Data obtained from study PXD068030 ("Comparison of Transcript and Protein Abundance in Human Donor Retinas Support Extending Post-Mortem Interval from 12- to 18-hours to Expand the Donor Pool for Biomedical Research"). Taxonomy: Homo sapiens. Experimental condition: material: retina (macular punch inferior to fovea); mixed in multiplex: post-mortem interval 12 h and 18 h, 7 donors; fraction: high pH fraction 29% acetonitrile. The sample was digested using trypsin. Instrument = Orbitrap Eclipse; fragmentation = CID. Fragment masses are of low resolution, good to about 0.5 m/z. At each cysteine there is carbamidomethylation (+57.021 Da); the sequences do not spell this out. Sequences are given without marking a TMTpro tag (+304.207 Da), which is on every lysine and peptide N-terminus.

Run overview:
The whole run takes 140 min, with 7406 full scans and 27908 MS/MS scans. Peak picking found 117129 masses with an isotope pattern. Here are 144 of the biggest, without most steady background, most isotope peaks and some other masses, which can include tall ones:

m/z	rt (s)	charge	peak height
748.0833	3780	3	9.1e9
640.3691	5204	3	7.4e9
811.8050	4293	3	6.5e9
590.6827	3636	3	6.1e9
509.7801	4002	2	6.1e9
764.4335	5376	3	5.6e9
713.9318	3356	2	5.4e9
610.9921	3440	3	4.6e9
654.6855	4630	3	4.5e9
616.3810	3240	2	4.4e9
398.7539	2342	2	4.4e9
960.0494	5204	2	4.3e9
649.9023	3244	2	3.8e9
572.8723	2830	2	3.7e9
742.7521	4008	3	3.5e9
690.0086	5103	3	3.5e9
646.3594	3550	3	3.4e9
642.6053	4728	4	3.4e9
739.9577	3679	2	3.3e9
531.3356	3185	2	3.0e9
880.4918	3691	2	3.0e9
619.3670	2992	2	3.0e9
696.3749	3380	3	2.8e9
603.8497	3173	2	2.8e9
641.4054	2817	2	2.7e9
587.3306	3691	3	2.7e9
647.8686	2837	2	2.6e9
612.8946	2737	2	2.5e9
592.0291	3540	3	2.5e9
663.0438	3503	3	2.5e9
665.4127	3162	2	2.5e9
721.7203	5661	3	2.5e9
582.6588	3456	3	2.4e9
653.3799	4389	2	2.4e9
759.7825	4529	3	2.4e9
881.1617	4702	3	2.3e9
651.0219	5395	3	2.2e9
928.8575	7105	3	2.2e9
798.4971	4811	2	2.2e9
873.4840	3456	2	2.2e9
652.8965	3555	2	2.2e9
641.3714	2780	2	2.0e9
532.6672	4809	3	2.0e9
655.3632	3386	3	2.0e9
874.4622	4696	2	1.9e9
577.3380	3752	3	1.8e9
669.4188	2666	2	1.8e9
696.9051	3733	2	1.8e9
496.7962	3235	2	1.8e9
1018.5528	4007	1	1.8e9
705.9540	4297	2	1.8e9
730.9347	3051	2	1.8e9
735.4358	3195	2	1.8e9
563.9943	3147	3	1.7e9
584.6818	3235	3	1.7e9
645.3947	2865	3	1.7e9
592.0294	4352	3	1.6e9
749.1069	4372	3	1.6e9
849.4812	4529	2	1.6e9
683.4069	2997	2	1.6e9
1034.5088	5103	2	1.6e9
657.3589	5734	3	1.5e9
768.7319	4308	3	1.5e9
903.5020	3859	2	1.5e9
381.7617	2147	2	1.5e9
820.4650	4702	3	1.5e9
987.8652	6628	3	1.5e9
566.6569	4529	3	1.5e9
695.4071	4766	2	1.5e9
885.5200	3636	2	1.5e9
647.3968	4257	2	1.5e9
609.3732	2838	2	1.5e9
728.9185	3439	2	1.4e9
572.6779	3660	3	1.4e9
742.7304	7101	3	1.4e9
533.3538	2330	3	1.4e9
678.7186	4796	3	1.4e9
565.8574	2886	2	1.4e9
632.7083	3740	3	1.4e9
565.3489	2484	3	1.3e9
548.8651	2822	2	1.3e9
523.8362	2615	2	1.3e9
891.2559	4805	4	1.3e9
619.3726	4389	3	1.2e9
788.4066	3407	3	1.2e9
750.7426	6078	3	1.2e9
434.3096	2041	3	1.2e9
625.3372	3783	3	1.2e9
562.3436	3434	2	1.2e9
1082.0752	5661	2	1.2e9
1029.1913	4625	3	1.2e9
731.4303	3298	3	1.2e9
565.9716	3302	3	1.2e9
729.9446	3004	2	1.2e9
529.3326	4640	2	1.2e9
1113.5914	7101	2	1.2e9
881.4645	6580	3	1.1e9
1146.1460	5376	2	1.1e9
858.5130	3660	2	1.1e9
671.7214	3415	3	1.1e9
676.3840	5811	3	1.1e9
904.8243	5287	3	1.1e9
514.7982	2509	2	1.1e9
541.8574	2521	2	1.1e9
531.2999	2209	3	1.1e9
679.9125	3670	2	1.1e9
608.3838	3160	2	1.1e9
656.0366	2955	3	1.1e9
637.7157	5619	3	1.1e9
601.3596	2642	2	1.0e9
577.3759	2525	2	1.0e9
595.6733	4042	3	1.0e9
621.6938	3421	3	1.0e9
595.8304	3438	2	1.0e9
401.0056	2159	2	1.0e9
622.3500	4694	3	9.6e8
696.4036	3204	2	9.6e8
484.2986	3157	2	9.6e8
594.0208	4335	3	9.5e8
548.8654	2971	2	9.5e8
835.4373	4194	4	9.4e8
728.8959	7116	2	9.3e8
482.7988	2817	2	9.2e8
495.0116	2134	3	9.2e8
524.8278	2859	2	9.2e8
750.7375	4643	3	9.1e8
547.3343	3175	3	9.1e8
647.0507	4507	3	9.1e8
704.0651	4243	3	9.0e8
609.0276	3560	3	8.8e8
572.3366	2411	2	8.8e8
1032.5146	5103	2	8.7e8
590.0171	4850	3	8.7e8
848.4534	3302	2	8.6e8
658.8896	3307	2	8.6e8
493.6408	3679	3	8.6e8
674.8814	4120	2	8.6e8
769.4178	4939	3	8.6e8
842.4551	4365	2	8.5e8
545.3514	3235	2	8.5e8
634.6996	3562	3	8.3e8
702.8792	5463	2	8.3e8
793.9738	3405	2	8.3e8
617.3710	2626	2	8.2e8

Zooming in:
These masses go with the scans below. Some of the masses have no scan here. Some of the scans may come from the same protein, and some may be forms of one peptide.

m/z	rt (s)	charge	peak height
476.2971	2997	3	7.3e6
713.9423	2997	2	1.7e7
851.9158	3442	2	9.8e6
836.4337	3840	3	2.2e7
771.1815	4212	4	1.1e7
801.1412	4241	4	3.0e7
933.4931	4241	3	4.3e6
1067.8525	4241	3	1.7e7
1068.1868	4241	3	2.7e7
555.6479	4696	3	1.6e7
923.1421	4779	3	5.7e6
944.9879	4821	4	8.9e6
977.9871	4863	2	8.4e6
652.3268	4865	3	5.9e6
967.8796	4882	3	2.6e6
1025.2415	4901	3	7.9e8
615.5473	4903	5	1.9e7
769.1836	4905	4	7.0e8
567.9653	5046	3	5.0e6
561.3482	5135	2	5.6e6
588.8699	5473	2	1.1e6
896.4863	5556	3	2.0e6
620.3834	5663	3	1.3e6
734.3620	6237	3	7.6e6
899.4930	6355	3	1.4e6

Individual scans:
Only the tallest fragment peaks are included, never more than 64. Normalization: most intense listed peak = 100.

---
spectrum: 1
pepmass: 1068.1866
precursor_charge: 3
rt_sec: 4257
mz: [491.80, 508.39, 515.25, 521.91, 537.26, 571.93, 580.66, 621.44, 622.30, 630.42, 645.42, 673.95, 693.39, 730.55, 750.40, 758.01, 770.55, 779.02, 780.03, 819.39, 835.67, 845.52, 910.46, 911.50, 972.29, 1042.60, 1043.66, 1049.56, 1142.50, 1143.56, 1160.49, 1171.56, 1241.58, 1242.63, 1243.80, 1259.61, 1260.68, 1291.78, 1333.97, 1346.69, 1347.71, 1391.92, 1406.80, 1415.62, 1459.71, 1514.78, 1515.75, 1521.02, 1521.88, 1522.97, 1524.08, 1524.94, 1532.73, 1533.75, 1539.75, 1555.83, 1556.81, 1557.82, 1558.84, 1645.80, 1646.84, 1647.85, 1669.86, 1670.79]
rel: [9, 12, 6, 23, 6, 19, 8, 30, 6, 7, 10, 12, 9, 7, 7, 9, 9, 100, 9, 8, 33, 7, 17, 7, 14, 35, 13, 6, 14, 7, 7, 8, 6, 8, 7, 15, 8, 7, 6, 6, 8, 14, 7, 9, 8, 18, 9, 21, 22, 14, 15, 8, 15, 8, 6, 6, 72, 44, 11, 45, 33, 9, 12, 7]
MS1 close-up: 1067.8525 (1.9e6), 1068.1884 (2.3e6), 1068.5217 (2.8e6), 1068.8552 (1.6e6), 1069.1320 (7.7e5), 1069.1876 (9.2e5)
Candidate peptides:
1. DLCGCYSVSSVLPGCAEPWNHGK selected as M+1 (prob. 0.99)
Matched peaks: 508.39 = y2 | 515.25 = b2-18 | 521.91 = y6^2+ | 537.26 = b6^2+ | 645.42 = y3 | 673.95 = b9^2+ | 693.39 = b3 | 730.55 = y10^2+ | 750.40 = b4 | 758.01 = b11-18^2+ | 779.02 = y11^2+ | 835.67 = y12^2+ | 910.46 = b5 | 911.50 = b5 iso1 | 972.29 = y15^2+ | 1042.60 = y6 | 1043.66 = y6 iso1 | 1142.50 = b7-18 | 1143.56 = b7-18 iso1 | 1160.49 = b7 | 1171.56 = y7 | 1241.58 = b8-18 | 1242.63 = y8 | 1243.80 = y8 iso1 | 1259.61 = b8 | 1260.68 = b8 iso1 | 1346.69 = b9 | 1347.71 = b21^2+ | 1391.92 = y22^2+ | 1415.62 = b10-18 | 1459.71 = y10 | 1514.78 = b11-18 | 1515.75 = b11-18 iso1 | 1532.73 = b11 | 1533.75 = b11 iso1 | 1539.75 = y11-17 | 1556.81 = y11 | 1557.82 = y11 iso1 | 1645.80 = b12 | 1646.84 = b12 iso1 | 1669.86 = y12 | 1670.79 = y12 iso1

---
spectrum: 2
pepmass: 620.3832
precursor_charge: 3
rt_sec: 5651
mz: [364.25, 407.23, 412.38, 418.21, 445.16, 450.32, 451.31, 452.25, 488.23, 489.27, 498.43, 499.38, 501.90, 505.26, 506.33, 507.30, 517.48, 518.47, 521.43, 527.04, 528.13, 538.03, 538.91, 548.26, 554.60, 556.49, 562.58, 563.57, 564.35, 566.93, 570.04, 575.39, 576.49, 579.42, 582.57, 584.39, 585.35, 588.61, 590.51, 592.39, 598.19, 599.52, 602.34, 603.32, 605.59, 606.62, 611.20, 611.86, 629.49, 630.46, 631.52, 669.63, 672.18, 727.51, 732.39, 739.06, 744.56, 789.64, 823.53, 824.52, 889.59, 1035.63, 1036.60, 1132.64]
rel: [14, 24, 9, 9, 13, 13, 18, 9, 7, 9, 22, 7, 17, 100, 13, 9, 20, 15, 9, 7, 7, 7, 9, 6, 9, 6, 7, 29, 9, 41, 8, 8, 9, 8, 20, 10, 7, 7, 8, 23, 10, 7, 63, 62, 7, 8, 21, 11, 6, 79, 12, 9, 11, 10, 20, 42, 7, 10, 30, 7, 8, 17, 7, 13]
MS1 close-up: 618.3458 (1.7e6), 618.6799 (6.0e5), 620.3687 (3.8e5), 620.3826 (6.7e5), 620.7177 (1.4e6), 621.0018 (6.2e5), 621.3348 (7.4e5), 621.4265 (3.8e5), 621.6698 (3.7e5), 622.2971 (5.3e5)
Candidate peptides:
1. LVLPPPDPLDLPLR (prob. 0.99)
Matched peaks: 412.38 = y7^2+ | 418.21 = b1 | 498.43 = y4 | 517.48 = b2 | 566.93 = y10^2+ | 630.46 = b3 | 631.52 = b3 iso1 | 672.18 = y12^2+ | 727.51 = b4 | 823.53 = y7 | 1035.63 = y9 | 1132.64 = y10

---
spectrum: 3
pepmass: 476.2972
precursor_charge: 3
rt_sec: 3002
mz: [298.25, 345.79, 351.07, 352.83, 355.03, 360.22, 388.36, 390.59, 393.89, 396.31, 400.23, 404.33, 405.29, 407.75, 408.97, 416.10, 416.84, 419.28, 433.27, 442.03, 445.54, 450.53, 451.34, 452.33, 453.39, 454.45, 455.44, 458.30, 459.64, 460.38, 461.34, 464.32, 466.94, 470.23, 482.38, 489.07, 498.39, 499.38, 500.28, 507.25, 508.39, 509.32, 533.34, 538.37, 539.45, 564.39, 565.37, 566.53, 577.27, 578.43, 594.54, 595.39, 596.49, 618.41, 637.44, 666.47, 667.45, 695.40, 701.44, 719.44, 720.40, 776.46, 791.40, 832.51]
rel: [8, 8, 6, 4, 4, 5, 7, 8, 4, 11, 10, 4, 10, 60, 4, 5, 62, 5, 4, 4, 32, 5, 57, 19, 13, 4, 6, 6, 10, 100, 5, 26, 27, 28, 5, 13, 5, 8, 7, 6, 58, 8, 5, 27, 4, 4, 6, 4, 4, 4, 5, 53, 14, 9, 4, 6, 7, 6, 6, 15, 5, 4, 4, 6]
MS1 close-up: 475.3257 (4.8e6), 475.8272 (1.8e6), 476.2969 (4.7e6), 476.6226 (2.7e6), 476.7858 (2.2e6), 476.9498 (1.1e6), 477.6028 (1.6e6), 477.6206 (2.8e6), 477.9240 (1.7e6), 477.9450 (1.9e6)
Candidate peptides:
1. AIETLSGK (prob. 0.99)
Matched peaks: 298.25 = y3^2+ | 345.79 = y4-18^2+ | 396.31 = y5-18^2+ | 405.29 = y5^2+ | 407.75 = b5-18^2+ | 416.84 = b5^2+ | 451.34 = y1 | 452.33 = y1 iso1 | 460.38 = b6^2+ | 489.07 = b7^2+ | 508.39 = y2 | 509.32 = y2 iso1 | 595.39 = y3 | 596.49 = y3 iso1 | 618.41 = b3 | 701.44 = b4-18 | 719.44 = b4 | 720.40 = b4 iso1 | 832.51 = b5

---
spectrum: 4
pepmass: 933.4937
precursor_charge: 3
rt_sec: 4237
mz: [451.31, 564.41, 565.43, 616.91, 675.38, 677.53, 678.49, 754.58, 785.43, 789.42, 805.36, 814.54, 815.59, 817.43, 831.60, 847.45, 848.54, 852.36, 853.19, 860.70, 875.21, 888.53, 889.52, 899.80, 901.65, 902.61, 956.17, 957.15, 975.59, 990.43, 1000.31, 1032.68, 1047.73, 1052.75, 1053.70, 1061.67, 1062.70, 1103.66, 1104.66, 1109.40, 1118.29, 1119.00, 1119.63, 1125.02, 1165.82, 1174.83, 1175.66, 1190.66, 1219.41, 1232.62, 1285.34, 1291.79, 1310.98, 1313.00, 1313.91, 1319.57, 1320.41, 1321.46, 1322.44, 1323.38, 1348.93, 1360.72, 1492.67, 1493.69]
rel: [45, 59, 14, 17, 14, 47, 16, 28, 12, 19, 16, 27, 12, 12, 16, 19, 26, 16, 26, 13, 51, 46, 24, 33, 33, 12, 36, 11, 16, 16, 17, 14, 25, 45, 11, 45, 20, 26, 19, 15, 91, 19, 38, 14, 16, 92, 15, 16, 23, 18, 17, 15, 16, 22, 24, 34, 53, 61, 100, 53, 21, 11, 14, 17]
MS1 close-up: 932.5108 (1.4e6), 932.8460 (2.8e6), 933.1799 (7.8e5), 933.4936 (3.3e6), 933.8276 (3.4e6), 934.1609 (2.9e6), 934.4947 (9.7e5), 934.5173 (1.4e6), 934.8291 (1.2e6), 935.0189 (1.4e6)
Candidate peptides:
1. GPSENVSQEQFTASMSHLLK (prob. 0.99)
Matched peaks: 451.31 = y1 | 564.41 = y2 | 565.43 = y2 iso1 | 675.38 = b4 | 677.53 = y3 | 678.49 = y3 iso1 | 754.58 = b11^2+ | 789.42 = b5 | 814.54 = y4 | 815.59 = y4 iso1 | 831.60 = b13-18^2+ | 848.54 = y12^2+ | 875.21 = b14-18^2+ | 888.53 = b6 | 889.52 = b6 iso1 | 901.65 = y5 | 902.61 = y5 iso1 | 956.17 = y14^2+ | 975.59 = b7 | 1032.68 = y6 | 1052.75 = b17-18^2+ | 1061.67 = b17^2+ | 1103.66 = b8 | 1104.66 = b8 iso1 | 1118.29 = b18^2+ | 1119.63 = y7 | 1165.82 = b19-18^2+ | 1174.83 = b19^2+ | 1190.66 = y8 | 1219.41 = y19^2+ | 1232.62 = b9 | 1291.79 = y9 | 1360.72 = b10

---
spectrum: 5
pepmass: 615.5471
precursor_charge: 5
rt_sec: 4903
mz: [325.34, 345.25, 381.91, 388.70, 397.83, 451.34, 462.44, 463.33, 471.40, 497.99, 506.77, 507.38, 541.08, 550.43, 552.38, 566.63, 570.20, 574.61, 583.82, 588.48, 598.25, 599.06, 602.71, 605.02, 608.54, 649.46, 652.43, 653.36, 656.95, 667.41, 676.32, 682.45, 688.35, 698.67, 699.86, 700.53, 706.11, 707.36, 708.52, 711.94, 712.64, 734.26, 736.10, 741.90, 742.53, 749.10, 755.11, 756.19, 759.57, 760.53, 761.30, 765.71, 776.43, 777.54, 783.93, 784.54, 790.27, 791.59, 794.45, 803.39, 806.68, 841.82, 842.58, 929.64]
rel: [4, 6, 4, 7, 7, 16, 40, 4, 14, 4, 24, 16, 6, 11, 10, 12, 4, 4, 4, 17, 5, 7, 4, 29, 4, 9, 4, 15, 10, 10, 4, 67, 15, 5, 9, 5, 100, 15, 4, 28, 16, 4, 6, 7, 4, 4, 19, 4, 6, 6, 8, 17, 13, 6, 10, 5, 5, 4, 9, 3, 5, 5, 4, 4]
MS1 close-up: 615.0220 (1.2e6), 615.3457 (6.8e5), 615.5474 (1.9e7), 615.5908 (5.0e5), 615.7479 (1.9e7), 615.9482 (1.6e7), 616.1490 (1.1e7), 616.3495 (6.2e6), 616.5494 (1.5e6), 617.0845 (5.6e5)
Candidate peptides:
1. TATESFASDPILYRPVAVALDTK (prob. 0.90)
Matched peaks: 451.34 = y1 | 471.40 = b6^2+ | 550.43 = a3 or b8^2+ | 552.38 = y2 | 588.48 = y13^3+ | 649.46 = y3-18 | 667.41 = y3 | 688.35 = y16^3+ | 711.94 = y17^3+ | 776.43 = b5-18 | 777.54 = b5-18 iso1 | 794.45 = b5

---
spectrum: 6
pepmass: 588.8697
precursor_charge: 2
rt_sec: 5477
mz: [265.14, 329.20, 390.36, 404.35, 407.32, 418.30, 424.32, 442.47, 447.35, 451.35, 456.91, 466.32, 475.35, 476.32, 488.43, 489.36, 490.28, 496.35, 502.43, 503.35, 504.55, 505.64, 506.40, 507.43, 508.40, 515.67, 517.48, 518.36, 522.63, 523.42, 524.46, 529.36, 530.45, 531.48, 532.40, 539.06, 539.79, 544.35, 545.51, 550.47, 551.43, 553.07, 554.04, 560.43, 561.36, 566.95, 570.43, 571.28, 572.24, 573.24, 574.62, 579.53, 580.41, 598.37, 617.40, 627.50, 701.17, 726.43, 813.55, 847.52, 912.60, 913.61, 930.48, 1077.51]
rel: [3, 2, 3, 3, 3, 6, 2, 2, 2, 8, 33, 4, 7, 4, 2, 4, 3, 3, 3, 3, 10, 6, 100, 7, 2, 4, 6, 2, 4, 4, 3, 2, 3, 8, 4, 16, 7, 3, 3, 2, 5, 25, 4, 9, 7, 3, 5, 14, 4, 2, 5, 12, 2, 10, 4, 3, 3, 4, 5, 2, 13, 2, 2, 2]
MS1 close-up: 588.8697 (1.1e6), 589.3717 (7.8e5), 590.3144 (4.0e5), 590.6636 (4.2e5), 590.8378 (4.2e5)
Candidate peptides:
1. AQLPVVVF (prob. 0.35)
Matched peaks: 265.14 = y2 | 560.43 = y5 | 617.40 = b3 | 813.55 = b5 | 912.60 = b6 | 913.61 = b6 iso1

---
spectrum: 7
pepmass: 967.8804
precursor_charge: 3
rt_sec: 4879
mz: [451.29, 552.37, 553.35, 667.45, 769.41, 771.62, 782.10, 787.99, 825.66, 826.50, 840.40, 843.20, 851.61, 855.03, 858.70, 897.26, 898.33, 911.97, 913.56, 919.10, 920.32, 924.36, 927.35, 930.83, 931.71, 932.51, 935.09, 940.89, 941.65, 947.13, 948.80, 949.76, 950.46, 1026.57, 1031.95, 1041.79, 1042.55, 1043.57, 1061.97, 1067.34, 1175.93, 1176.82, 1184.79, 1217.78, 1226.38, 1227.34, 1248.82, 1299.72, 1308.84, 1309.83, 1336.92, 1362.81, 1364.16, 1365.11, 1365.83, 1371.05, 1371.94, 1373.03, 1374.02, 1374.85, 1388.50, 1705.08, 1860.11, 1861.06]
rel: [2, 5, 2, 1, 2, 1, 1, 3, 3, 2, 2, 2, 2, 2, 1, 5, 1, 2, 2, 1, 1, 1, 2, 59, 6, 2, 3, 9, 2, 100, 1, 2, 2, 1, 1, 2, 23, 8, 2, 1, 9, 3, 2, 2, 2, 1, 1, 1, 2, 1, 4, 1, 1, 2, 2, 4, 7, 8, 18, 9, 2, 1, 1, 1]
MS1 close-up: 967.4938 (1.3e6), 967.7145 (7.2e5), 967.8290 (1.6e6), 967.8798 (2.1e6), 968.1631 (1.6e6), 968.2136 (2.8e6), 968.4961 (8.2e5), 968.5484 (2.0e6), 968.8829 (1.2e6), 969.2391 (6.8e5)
Candidate peptides:
1. TESFASDPILYRPVAVALDTK (prob. 0.99)
Matched peaks: 552.37 = y2 | 553.35 = y2 iso1 | 825.66 = y12^2+ | 843.20 = b12^2+ | 930.83 = y14^2+ | 940.89 = b14^2+ | 950.46 = y6 | 1042.55 = b7 | 1043.57 = b7 iso1 | 1061.97 = b17^2+ | 1175.93 = b19^2+ | 1365.83 = b10 | 1374.02 = y10 | 1374.85 = y10 iso1

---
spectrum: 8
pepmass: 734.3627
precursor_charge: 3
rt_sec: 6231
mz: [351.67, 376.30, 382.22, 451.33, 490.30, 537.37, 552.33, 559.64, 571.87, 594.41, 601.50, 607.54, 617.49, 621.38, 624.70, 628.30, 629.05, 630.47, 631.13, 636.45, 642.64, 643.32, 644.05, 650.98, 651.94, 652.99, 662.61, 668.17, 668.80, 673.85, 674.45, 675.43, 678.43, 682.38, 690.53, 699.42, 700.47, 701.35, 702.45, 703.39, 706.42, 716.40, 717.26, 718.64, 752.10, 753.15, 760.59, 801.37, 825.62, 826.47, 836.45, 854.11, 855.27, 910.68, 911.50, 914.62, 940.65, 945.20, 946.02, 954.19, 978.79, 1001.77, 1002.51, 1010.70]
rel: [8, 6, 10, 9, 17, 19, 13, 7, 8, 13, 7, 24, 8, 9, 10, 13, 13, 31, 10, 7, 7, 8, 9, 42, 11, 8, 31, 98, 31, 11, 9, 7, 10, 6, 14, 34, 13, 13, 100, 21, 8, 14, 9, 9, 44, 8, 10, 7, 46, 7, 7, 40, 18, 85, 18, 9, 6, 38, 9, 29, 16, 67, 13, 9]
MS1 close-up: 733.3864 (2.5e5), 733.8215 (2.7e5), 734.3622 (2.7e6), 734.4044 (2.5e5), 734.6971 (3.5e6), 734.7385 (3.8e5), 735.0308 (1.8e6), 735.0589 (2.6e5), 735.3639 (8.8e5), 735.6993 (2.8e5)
Candidate peptides: none found

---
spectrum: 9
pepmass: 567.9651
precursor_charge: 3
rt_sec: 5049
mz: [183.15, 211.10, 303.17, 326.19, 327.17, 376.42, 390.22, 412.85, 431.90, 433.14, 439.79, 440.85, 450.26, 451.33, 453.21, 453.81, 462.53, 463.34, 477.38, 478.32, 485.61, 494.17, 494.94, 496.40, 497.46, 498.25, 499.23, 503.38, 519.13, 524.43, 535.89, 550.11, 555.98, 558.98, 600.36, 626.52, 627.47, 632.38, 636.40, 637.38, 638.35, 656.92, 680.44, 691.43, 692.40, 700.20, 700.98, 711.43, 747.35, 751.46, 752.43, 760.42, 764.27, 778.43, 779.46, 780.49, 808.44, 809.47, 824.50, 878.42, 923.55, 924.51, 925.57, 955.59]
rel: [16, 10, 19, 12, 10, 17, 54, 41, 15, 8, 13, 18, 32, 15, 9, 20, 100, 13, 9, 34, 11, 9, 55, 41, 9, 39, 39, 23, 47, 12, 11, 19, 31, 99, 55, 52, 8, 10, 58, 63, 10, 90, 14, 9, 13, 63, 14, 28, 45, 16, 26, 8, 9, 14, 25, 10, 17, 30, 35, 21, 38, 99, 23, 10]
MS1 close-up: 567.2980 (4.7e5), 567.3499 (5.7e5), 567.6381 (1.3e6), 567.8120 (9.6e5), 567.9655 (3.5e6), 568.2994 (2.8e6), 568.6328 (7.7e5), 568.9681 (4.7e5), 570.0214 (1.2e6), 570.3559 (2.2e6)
Candidate peptides:
1. TFSALMDELSQR (prob. 0.90)
Matched peaks: 303.17 = y2 | 390.22 = y3 | 439.79 = y7^2+ | 478.32 = b6^2+ | 496.40 = y8^2+ | 503.38 = y4 | 535.89 = b7^2+ | 600.36 = b8^2+ | 632.38 = y5 | 656.92 = b9^2+ | 691.43 = b10-18^2+ | 700.20 = b10^2+ | 711.43 = b4 | 747.35 = y6 | 764.27 = b11^2+ | 824.50 = b5 | 878.42 = y7 | 955.59 = b6

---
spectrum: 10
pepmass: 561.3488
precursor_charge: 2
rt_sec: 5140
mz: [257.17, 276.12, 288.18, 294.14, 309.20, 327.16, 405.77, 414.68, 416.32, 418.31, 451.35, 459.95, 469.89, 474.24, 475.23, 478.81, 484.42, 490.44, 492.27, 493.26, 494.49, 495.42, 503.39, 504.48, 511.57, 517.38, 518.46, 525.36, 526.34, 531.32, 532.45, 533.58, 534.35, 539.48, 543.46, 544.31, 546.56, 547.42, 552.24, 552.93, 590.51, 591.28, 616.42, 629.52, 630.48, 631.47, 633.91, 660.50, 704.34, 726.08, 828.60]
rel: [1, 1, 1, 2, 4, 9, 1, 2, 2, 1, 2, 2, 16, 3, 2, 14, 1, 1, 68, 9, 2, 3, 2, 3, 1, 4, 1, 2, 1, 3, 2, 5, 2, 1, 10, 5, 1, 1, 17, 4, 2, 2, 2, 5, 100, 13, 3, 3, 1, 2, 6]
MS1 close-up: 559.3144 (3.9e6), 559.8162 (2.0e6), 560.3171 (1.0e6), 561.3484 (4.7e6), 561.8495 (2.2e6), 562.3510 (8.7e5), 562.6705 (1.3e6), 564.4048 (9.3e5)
Candidate peptides:
1. ILVPTQF (prob. 0.45)
2. LLVPTQF (prob. 0.45)
Matched peaks (top candidate): 294.14 = y2 | 474.24 = y4-18 | 492.27 = y4 | 493.26 = y4 iso1 | 503.39 = a2 | 531.32 = b2 | 552.24 = parent-18^2+ | 630.48 = b3 | 631.47 = b3 iso1 | 828.60 = b5

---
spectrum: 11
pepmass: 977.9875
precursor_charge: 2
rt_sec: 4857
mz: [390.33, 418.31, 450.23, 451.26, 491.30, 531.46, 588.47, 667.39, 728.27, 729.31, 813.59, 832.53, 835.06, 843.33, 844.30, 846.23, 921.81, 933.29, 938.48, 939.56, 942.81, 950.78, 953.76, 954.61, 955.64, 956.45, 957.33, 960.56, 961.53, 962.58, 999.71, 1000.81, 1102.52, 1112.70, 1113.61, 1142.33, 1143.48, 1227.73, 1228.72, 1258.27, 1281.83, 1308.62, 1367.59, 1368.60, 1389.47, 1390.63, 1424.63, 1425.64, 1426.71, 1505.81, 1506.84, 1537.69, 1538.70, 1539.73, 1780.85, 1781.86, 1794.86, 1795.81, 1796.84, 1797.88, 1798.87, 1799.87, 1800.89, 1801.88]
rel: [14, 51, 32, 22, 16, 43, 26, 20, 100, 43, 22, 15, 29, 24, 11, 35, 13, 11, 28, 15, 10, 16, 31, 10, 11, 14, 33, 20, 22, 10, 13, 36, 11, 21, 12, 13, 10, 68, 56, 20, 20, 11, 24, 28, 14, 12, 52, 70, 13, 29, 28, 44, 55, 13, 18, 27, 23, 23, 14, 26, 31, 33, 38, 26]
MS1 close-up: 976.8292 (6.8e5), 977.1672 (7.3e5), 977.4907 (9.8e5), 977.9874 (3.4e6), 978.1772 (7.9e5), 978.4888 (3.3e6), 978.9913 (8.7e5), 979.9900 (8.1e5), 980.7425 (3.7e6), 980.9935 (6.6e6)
Candidate peptides:
1. LLGPQWLDYDCDR (prob. 0.99)
Matched peaks: 390.33 = a1 | 418.31 = b1 | 450.23 = y3 | 531.46 = b2 | 588.47 = b3 | 667.39 = b4-18 | 728.27 = y5 | 729.31 = y5 iso1 | 813.59 = b5 | 843.33 = y6 | 844.30 = y6 iso1 | 938.48 = y7-18 | 939.56 = y7-18 iso1 | 956.45 = y7 | 999.71 = b6 | 1112.70 = b7 | 1113.61 = b7 iso1 | 1142.33 = y8 | 1143.48 = y8 iso1 | 1227.73 = b8 | 1228.72 = b8 iso1 | 1367.59 = y10 | 1424.63 = y11 | 1505.81 = b10 | 1506.84 = b10 iso1 | 1537.69 = y12 | 1780.85 = b12

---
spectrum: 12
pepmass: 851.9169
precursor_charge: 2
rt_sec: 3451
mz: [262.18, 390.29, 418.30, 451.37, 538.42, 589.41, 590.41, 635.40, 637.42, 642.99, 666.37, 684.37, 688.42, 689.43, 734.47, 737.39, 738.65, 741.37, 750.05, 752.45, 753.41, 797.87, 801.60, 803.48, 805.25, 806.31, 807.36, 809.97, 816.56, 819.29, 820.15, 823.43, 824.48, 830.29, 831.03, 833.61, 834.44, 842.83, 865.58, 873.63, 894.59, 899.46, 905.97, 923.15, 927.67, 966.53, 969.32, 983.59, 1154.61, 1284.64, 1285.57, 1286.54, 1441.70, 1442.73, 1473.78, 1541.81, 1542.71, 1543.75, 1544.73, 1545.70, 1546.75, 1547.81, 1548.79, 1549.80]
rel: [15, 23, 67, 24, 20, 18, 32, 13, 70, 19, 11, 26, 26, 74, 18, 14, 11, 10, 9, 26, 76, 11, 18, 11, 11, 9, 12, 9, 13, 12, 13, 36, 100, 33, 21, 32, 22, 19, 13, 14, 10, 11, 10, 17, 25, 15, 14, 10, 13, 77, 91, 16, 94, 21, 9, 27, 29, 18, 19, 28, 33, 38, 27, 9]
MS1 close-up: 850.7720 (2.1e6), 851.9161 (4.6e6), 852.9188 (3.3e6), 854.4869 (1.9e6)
Candidate peptides:
1. IGCVMTGMTADSR (prob. 0.99)
Matched peaks: 262.18 = y2 | 390.29 = a1 | 418.30 = b1 | 635.40 = b3 | 734.47 = b4 | 737.39 = y7 | 842.83 = parent-18^2+ | 865.58 = b5 | 966.53 = b6 | 969.32 = y9 | 1154.61 = b8 | 1285.57 = y12 | 1286.54 = y12 iso1 | 1441.70 = b11 | 1442.73 = b11 iso1

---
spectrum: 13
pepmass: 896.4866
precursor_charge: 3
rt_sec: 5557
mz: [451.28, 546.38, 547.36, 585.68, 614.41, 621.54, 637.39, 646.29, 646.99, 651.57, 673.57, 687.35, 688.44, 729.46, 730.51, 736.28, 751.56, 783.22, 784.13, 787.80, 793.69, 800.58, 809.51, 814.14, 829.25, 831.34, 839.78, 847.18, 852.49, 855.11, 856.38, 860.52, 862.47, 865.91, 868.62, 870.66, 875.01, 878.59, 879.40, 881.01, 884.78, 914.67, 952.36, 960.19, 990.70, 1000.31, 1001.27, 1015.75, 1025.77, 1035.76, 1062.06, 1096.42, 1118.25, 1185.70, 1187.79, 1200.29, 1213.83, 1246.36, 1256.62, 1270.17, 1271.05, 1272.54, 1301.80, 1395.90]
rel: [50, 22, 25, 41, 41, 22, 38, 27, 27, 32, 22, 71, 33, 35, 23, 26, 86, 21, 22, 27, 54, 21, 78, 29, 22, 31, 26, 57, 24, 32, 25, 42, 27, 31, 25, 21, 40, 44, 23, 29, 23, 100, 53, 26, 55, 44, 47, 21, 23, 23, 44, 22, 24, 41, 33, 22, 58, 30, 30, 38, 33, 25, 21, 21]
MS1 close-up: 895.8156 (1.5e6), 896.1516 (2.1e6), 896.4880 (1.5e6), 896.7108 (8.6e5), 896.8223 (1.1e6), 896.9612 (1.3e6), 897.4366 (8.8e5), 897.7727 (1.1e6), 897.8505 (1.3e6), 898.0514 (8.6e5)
Candidate peptides:
1. LAIALQDSAIINEDNLPMFHR selected as M+2 (prob. 0.60)
Matched peaks: 673.57 = b4 | 687.35 = y5 | 688.44 = y5 iso1 | 800.58 = y6 | 829.25 = b13^2+ or y14^2+ | 914.67 = y7 or b6 | 1000.31 = b16^2+ | 1187.79 = b9 or b19^2+ | 1256.62 = b20^2+ | 1272.54 = y10 | 1395.90 = b11-18

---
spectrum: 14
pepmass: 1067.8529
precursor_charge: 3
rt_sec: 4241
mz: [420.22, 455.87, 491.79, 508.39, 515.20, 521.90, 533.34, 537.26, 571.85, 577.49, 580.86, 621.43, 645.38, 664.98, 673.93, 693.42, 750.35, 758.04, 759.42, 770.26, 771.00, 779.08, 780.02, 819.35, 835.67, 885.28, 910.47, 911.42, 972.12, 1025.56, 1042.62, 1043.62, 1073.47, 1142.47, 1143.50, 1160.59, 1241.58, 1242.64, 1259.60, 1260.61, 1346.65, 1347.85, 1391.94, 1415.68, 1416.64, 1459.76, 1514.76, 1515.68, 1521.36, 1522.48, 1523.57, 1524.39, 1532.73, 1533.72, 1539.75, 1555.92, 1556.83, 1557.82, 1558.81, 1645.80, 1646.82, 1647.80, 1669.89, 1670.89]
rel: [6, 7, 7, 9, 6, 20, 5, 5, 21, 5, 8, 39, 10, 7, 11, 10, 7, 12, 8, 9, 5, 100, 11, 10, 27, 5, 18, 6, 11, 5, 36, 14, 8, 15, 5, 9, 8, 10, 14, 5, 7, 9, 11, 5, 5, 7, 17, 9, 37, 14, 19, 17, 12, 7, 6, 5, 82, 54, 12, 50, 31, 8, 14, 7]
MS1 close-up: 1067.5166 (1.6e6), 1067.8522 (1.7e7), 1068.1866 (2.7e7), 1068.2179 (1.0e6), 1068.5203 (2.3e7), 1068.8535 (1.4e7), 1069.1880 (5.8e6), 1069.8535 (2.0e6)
Candidate peptides:
1. DLCGCYSVSSVLPGCAEPWNHGK (prob. 0.99)
Matched peaks: 420.22 = b1 | 508.39 = y2 | 521.90 = y6^2+ | 533.34 = b2 | 537.26 = b6^2+ | 645.38 = y3 | 673.93 = b9^2+ | 693.42 = b3 | 750.35 = b4 | 758.04 = b11-18^2+ | 759.42 = y4 | 779.08 = y11^2+ | 835.67 = y12^2+ | 885.28 = y13^2+ | 910.47 = b5 | 911.42 = b5 iso1 | 972.12 = y15^2+ | 1025.56 = y6-17 | 1042.62 = y6 | 1043.62 = y6 iso1 | 1073.47 = b6 | 1142.47 = b7-18 | 1143.50 = b7-18 iso1 | 1160.59 = b7 | 1241.58 = b8-18 | 1242.64 = y8 | 1259.60 = b8 | 1260.61 = b8 iso1 | 1346.65 = b9 | 1347.85 = b21^2+ | 1391.94 = y22^2+ | 1415.68 = b10-18 | 1416.64 = b10-18 iso1 | 1459.76 = y10 | 1514.76 = b11-18 | 1515.68 = b11-18 iso1 | 1532.73 = b11 | 1533.72 = b11 iso1 | 1539.75 = y11-17 | 1556.83 = y11 | 1557.82 = y11 iso1 | 1645.80 = b12 | 1646.82 = b12 iso1 | 1669.89 = y12 | 1670.89 = y12 iso1

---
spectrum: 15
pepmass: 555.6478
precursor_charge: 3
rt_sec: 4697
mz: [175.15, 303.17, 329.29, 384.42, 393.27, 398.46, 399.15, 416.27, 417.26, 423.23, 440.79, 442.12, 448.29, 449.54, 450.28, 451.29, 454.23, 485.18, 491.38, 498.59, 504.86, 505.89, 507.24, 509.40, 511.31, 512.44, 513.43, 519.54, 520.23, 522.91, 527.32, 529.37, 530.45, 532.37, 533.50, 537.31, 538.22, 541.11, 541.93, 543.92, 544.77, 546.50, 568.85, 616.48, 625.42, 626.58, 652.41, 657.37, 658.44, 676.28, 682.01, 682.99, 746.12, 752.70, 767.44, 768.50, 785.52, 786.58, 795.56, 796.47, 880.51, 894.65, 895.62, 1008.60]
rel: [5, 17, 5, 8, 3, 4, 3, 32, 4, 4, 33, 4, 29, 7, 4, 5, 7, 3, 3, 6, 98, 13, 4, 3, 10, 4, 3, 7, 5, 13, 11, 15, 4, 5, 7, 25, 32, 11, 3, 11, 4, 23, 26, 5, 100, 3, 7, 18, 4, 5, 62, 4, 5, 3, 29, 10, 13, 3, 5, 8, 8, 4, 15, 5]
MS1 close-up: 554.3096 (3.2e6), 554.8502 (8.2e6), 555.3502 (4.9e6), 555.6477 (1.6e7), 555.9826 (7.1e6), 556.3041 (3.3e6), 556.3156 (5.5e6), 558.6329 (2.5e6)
Candidate peptides:
1. EAFDLQQILQR (prob. 0.99)
Matched peaks: 175.15 = y1 | 303.17 = y2 | 329.29 = y5^2+ | 393.27 = y6^2+ | 416.27 = y3 | 417.26 = y3 iso1 | 440.79 = b5^2+ | 504.86 = b6^2+ | 507.24 = y8^2+ | 511.31 = y4-18 | 512.44 = y4-18 iso1 | 529.37 = y4 | 530.45 = y4 iso1 | 568.85 = b7^2+ | 625.42 = b8^2+ | 652.41 = b3 | 657.37 = y5 | 658.44 = y5 iso1 | 682.01 = b9^2+ | 746.12 = b10^2+ | 767.44 = b4 | 768.50 = b4 iso1 | 785.52 = y6 | 786.58 = y6 iso1 | 880.51 = b5 | 1008.60 = b6

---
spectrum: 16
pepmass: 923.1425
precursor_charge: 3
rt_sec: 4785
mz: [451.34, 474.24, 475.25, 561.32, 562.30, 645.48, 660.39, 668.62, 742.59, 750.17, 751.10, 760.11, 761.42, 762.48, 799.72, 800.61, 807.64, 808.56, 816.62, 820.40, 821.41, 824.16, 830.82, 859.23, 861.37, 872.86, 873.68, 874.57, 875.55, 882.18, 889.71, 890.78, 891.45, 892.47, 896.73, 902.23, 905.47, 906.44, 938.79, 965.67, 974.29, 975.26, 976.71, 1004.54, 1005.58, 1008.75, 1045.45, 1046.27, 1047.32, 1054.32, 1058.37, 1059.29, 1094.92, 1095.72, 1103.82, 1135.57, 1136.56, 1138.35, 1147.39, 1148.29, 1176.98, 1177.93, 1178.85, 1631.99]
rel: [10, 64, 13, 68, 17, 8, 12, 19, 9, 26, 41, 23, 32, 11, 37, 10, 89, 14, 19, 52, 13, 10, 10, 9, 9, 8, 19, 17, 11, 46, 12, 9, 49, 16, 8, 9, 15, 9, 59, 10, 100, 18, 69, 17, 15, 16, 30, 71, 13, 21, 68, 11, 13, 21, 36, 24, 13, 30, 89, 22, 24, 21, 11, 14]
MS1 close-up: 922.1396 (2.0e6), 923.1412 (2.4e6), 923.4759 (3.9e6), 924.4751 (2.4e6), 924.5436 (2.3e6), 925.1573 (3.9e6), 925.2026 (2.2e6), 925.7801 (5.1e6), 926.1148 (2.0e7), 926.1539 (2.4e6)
Candidate peptides:
1. LLQDSLGGNSQTIMIACVSPSDR selected as M+1 (prob. 0.90)
Matched peaks: 474.24 = y4 | 475.25 = y4 iso1 | 561.32 = y5 | 562.30 = y5 iso1 | 645.48 = b10^2+ | 660.39 = y6 | 751.10 = b12-18^2+ | 760.11 = b12^2+ | 807.64 = b13-18^2+ | 816.62 = b13^2+ | 820.40 = y7 | 821.41 = y7 iso1 | 882.18 = b14^2+ | 891.45 = y8 | 892.47 = y8 iso1 | 896.73 = y17^2+ | 938.79 = b15^2+ | 974.29 = b16^2+ | 1004.54 = y9 | 1054.32 = b17^2+ | 1103.82 = b18^2+ | 1135.57 = y10 | 1136.56 = y10 iso1 | 1138.35 = b19-18^2+ | 1147.39 = b19^2+ | 1631.99 = b13

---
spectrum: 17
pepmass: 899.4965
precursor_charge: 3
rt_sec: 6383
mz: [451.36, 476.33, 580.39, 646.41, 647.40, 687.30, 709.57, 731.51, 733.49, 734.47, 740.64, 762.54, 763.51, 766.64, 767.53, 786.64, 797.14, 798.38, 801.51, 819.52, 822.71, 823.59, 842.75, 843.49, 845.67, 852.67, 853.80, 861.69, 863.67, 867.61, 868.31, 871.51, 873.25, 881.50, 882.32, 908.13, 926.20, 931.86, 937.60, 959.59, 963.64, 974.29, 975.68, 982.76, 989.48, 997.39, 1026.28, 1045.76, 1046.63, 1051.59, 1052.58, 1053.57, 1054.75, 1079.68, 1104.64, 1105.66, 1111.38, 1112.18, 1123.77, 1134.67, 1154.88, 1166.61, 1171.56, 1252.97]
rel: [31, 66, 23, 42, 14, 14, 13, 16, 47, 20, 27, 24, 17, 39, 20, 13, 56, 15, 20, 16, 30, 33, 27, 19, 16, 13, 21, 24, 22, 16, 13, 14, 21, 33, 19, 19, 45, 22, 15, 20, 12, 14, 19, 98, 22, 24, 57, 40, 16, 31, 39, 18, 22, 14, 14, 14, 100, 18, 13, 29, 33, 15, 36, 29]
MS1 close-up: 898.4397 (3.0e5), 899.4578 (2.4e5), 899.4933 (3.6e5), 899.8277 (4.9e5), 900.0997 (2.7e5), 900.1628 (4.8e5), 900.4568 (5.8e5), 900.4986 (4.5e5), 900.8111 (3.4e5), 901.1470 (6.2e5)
Candidate peptides:
1. LISLDLYDNQIEEISGLSTLR (prob. 0.90)
Matched peaks: 476.33 = y4 | 646.41 = y6 | 647.40 = y6 iso1 | 731.51 = b4 | 733.49 = y7 | 734.47 = y7 iso1 | 740.64 = b10^2+ | 797.14 = b11^2+ | 852.67 = b12-18^2+ | 861.69 = b12^2+ | 926.20 = y16^2+ or b13^2+ | 959.59 = b6 | 975.68 = y9 | 982.76 = b14^2+ | 1026.28 = b15^2+ | 1045.76 = b16-18^2+ | 1054.75 = b16^2+ | 1104.64 = y10 | 1111.38 = b17^2+ | 1154.88 = b18^2+

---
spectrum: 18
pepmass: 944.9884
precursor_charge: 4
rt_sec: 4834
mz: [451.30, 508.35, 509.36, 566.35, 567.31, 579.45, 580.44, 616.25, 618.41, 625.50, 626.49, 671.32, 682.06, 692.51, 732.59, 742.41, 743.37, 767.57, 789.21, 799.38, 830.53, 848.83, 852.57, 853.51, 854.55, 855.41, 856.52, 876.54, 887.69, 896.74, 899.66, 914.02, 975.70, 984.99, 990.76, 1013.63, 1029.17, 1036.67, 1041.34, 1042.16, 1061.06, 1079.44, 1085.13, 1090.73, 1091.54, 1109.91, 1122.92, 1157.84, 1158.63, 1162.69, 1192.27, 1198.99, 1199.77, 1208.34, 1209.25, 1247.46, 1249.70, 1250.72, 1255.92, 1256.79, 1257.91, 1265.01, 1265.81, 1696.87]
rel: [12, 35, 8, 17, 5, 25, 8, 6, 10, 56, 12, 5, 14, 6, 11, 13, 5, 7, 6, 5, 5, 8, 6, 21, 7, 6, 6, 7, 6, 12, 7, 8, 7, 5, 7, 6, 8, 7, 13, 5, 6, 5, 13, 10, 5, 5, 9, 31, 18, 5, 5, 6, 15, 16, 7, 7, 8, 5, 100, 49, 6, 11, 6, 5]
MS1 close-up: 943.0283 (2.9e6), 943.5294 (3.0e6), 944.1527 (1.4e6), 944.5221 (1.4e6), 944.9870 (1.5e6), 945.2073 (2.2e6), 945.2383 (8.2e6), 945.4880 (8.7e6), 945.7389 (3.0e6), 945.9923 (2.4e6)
Candidate peptides:
1. NFPPSQDASGDLYTTSSQLTLPATQCLAGK (prob. 0.99)
Matched peaks: 451.30 = y1 | 508.35 = y2 | 509.36 = y2 iso1 | 566.35 = b2 | 567.31 = b2 iso1 | 579.45 = y3 | 580.44 = y3 iso1 | 625.50 = y9^2+ | 682.06 = y10^2+ | 692.51 = y4 | 732.59 = y11^2+ | 742.41 = b4-18 | 789.21 = y12^2+ | 830.53 = b5-17 | 848.83 = b13^2+ | 852.57 = y5 | 896.74 = y14^2+ | 990.76 = y16^2+ | 1041.34 = y17^2+ | 1122.92 = y18^2+ | 1157.84 = b19^2+ | 1208.34 = b20^2+ | 1249.70 = y9 | 1250.72 = y9 iso1 | 1255.92 = b21-18^2+ | 1265.01 = b21^2+ or y21^2+ | 1696.87 = b13

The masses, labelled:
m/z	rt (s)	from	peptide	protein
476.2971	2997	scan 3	AIETLSGK	IGF2BP2
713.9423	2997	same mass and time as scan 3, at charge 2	AIETLSGK	IGF2BP2
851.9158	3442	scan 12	IGCVMTGMTADSR	PSMA6
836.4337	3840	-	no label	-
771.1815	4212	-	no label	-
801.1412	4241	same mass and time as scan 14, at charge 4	DLCGCYSVSSVLPGCAEPWNHGK	IGHA1
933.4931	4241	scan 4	GPSENVSQEQFTASMSHLLK	MEAK7
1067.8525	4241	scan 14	DLCGCYSVSSVLPGCAEPWNHGK	IGHA1
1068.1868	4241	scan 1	DLCGCYSVSSVLPGCAEPWNHGK selected as M+1	IGHA1
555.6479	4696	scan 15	EAFDLQQILQR	RP1L1
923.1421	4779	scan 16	LLQDSLGGNSQTIMIACVSPSDR selected as M+1	KIF21A (or a close relative)
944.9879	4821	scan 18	NFPPSQDASGDLYTTSSQLTLPATQCLAGK	IGHA1
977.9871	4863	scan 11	LLGPQWLDYDCDR	MEAK7
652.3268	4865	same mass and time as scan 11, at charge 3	LLGPQWLDYDCDR	MEAK7
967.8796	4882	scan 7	TESFASDPILYRPVAVALDTK	PKM
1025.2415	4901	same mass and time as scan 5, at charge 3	TATESFASDPILYRPVAVALDTK	PKM
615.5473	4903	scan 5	TATESFASDPILYRPVAVALDTK	PKM
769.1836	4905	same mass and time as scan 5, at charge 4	TATESFASDPILYRPVAVALDTK	PKM
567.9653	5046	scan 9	TFSALMDELSQR	RP1L1
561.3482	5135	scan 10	ILVPTQF (I or L uncertain)	IGF2BP2 (or a close relative)
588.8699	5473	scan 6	AQLPVVVF (only a guess)	SKIC2, if the peptide is right
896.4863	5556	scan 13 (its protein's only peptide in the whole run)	LAIALQDSAIINEDNLPMFHR selected as M+2 (uncertain)	EFR3A, if the peptide is right (rests on one peptide)
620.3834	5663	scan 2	LVLPPPDPLDLPLR	SKIC2
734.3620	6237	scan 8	no label	-
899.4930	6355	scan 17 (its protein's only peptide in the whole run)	LISLDLYDNQIEEISGLSTLR	LRRC49 (rests on one peptide)

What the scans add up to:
- Scans 1, 14 and 18: 2 peptides of Immunoglobulin heavy constant alpha 1 (IGHA1, P01876). These scans cover residues 52-81 and 178-200 of its 398 residues.
- Scans 3 and 10: 2 peptides of Insulin-like growth factor 2 mRNA-binding protein 2 (IGF2BP2, Q9Y6M1). These scans cover residues 54-61 and 198-204 of its 599 residues. 1 of the peptides could also come from a close relative.
- Scans 4 and 11: 2 peptides of MTOR-associated protein MEAK7 (MEAK7, Q6P9B6). These scans cover residues 81-100 and 181-193 of its 456 residues.
- Scans 5 and 7: 2 peptides of Pyruvate kinase PKM (PKM, P14618). These scans cover residues 93-115 of its 531 residues.
- Scans 9 and 15: 2 peptides of Retinitis pigmentosa 1-like 1 protein (RP1L1, Q8IWN7). These scans cover residues 60-71 and 1685-1695 of its 2400 residues.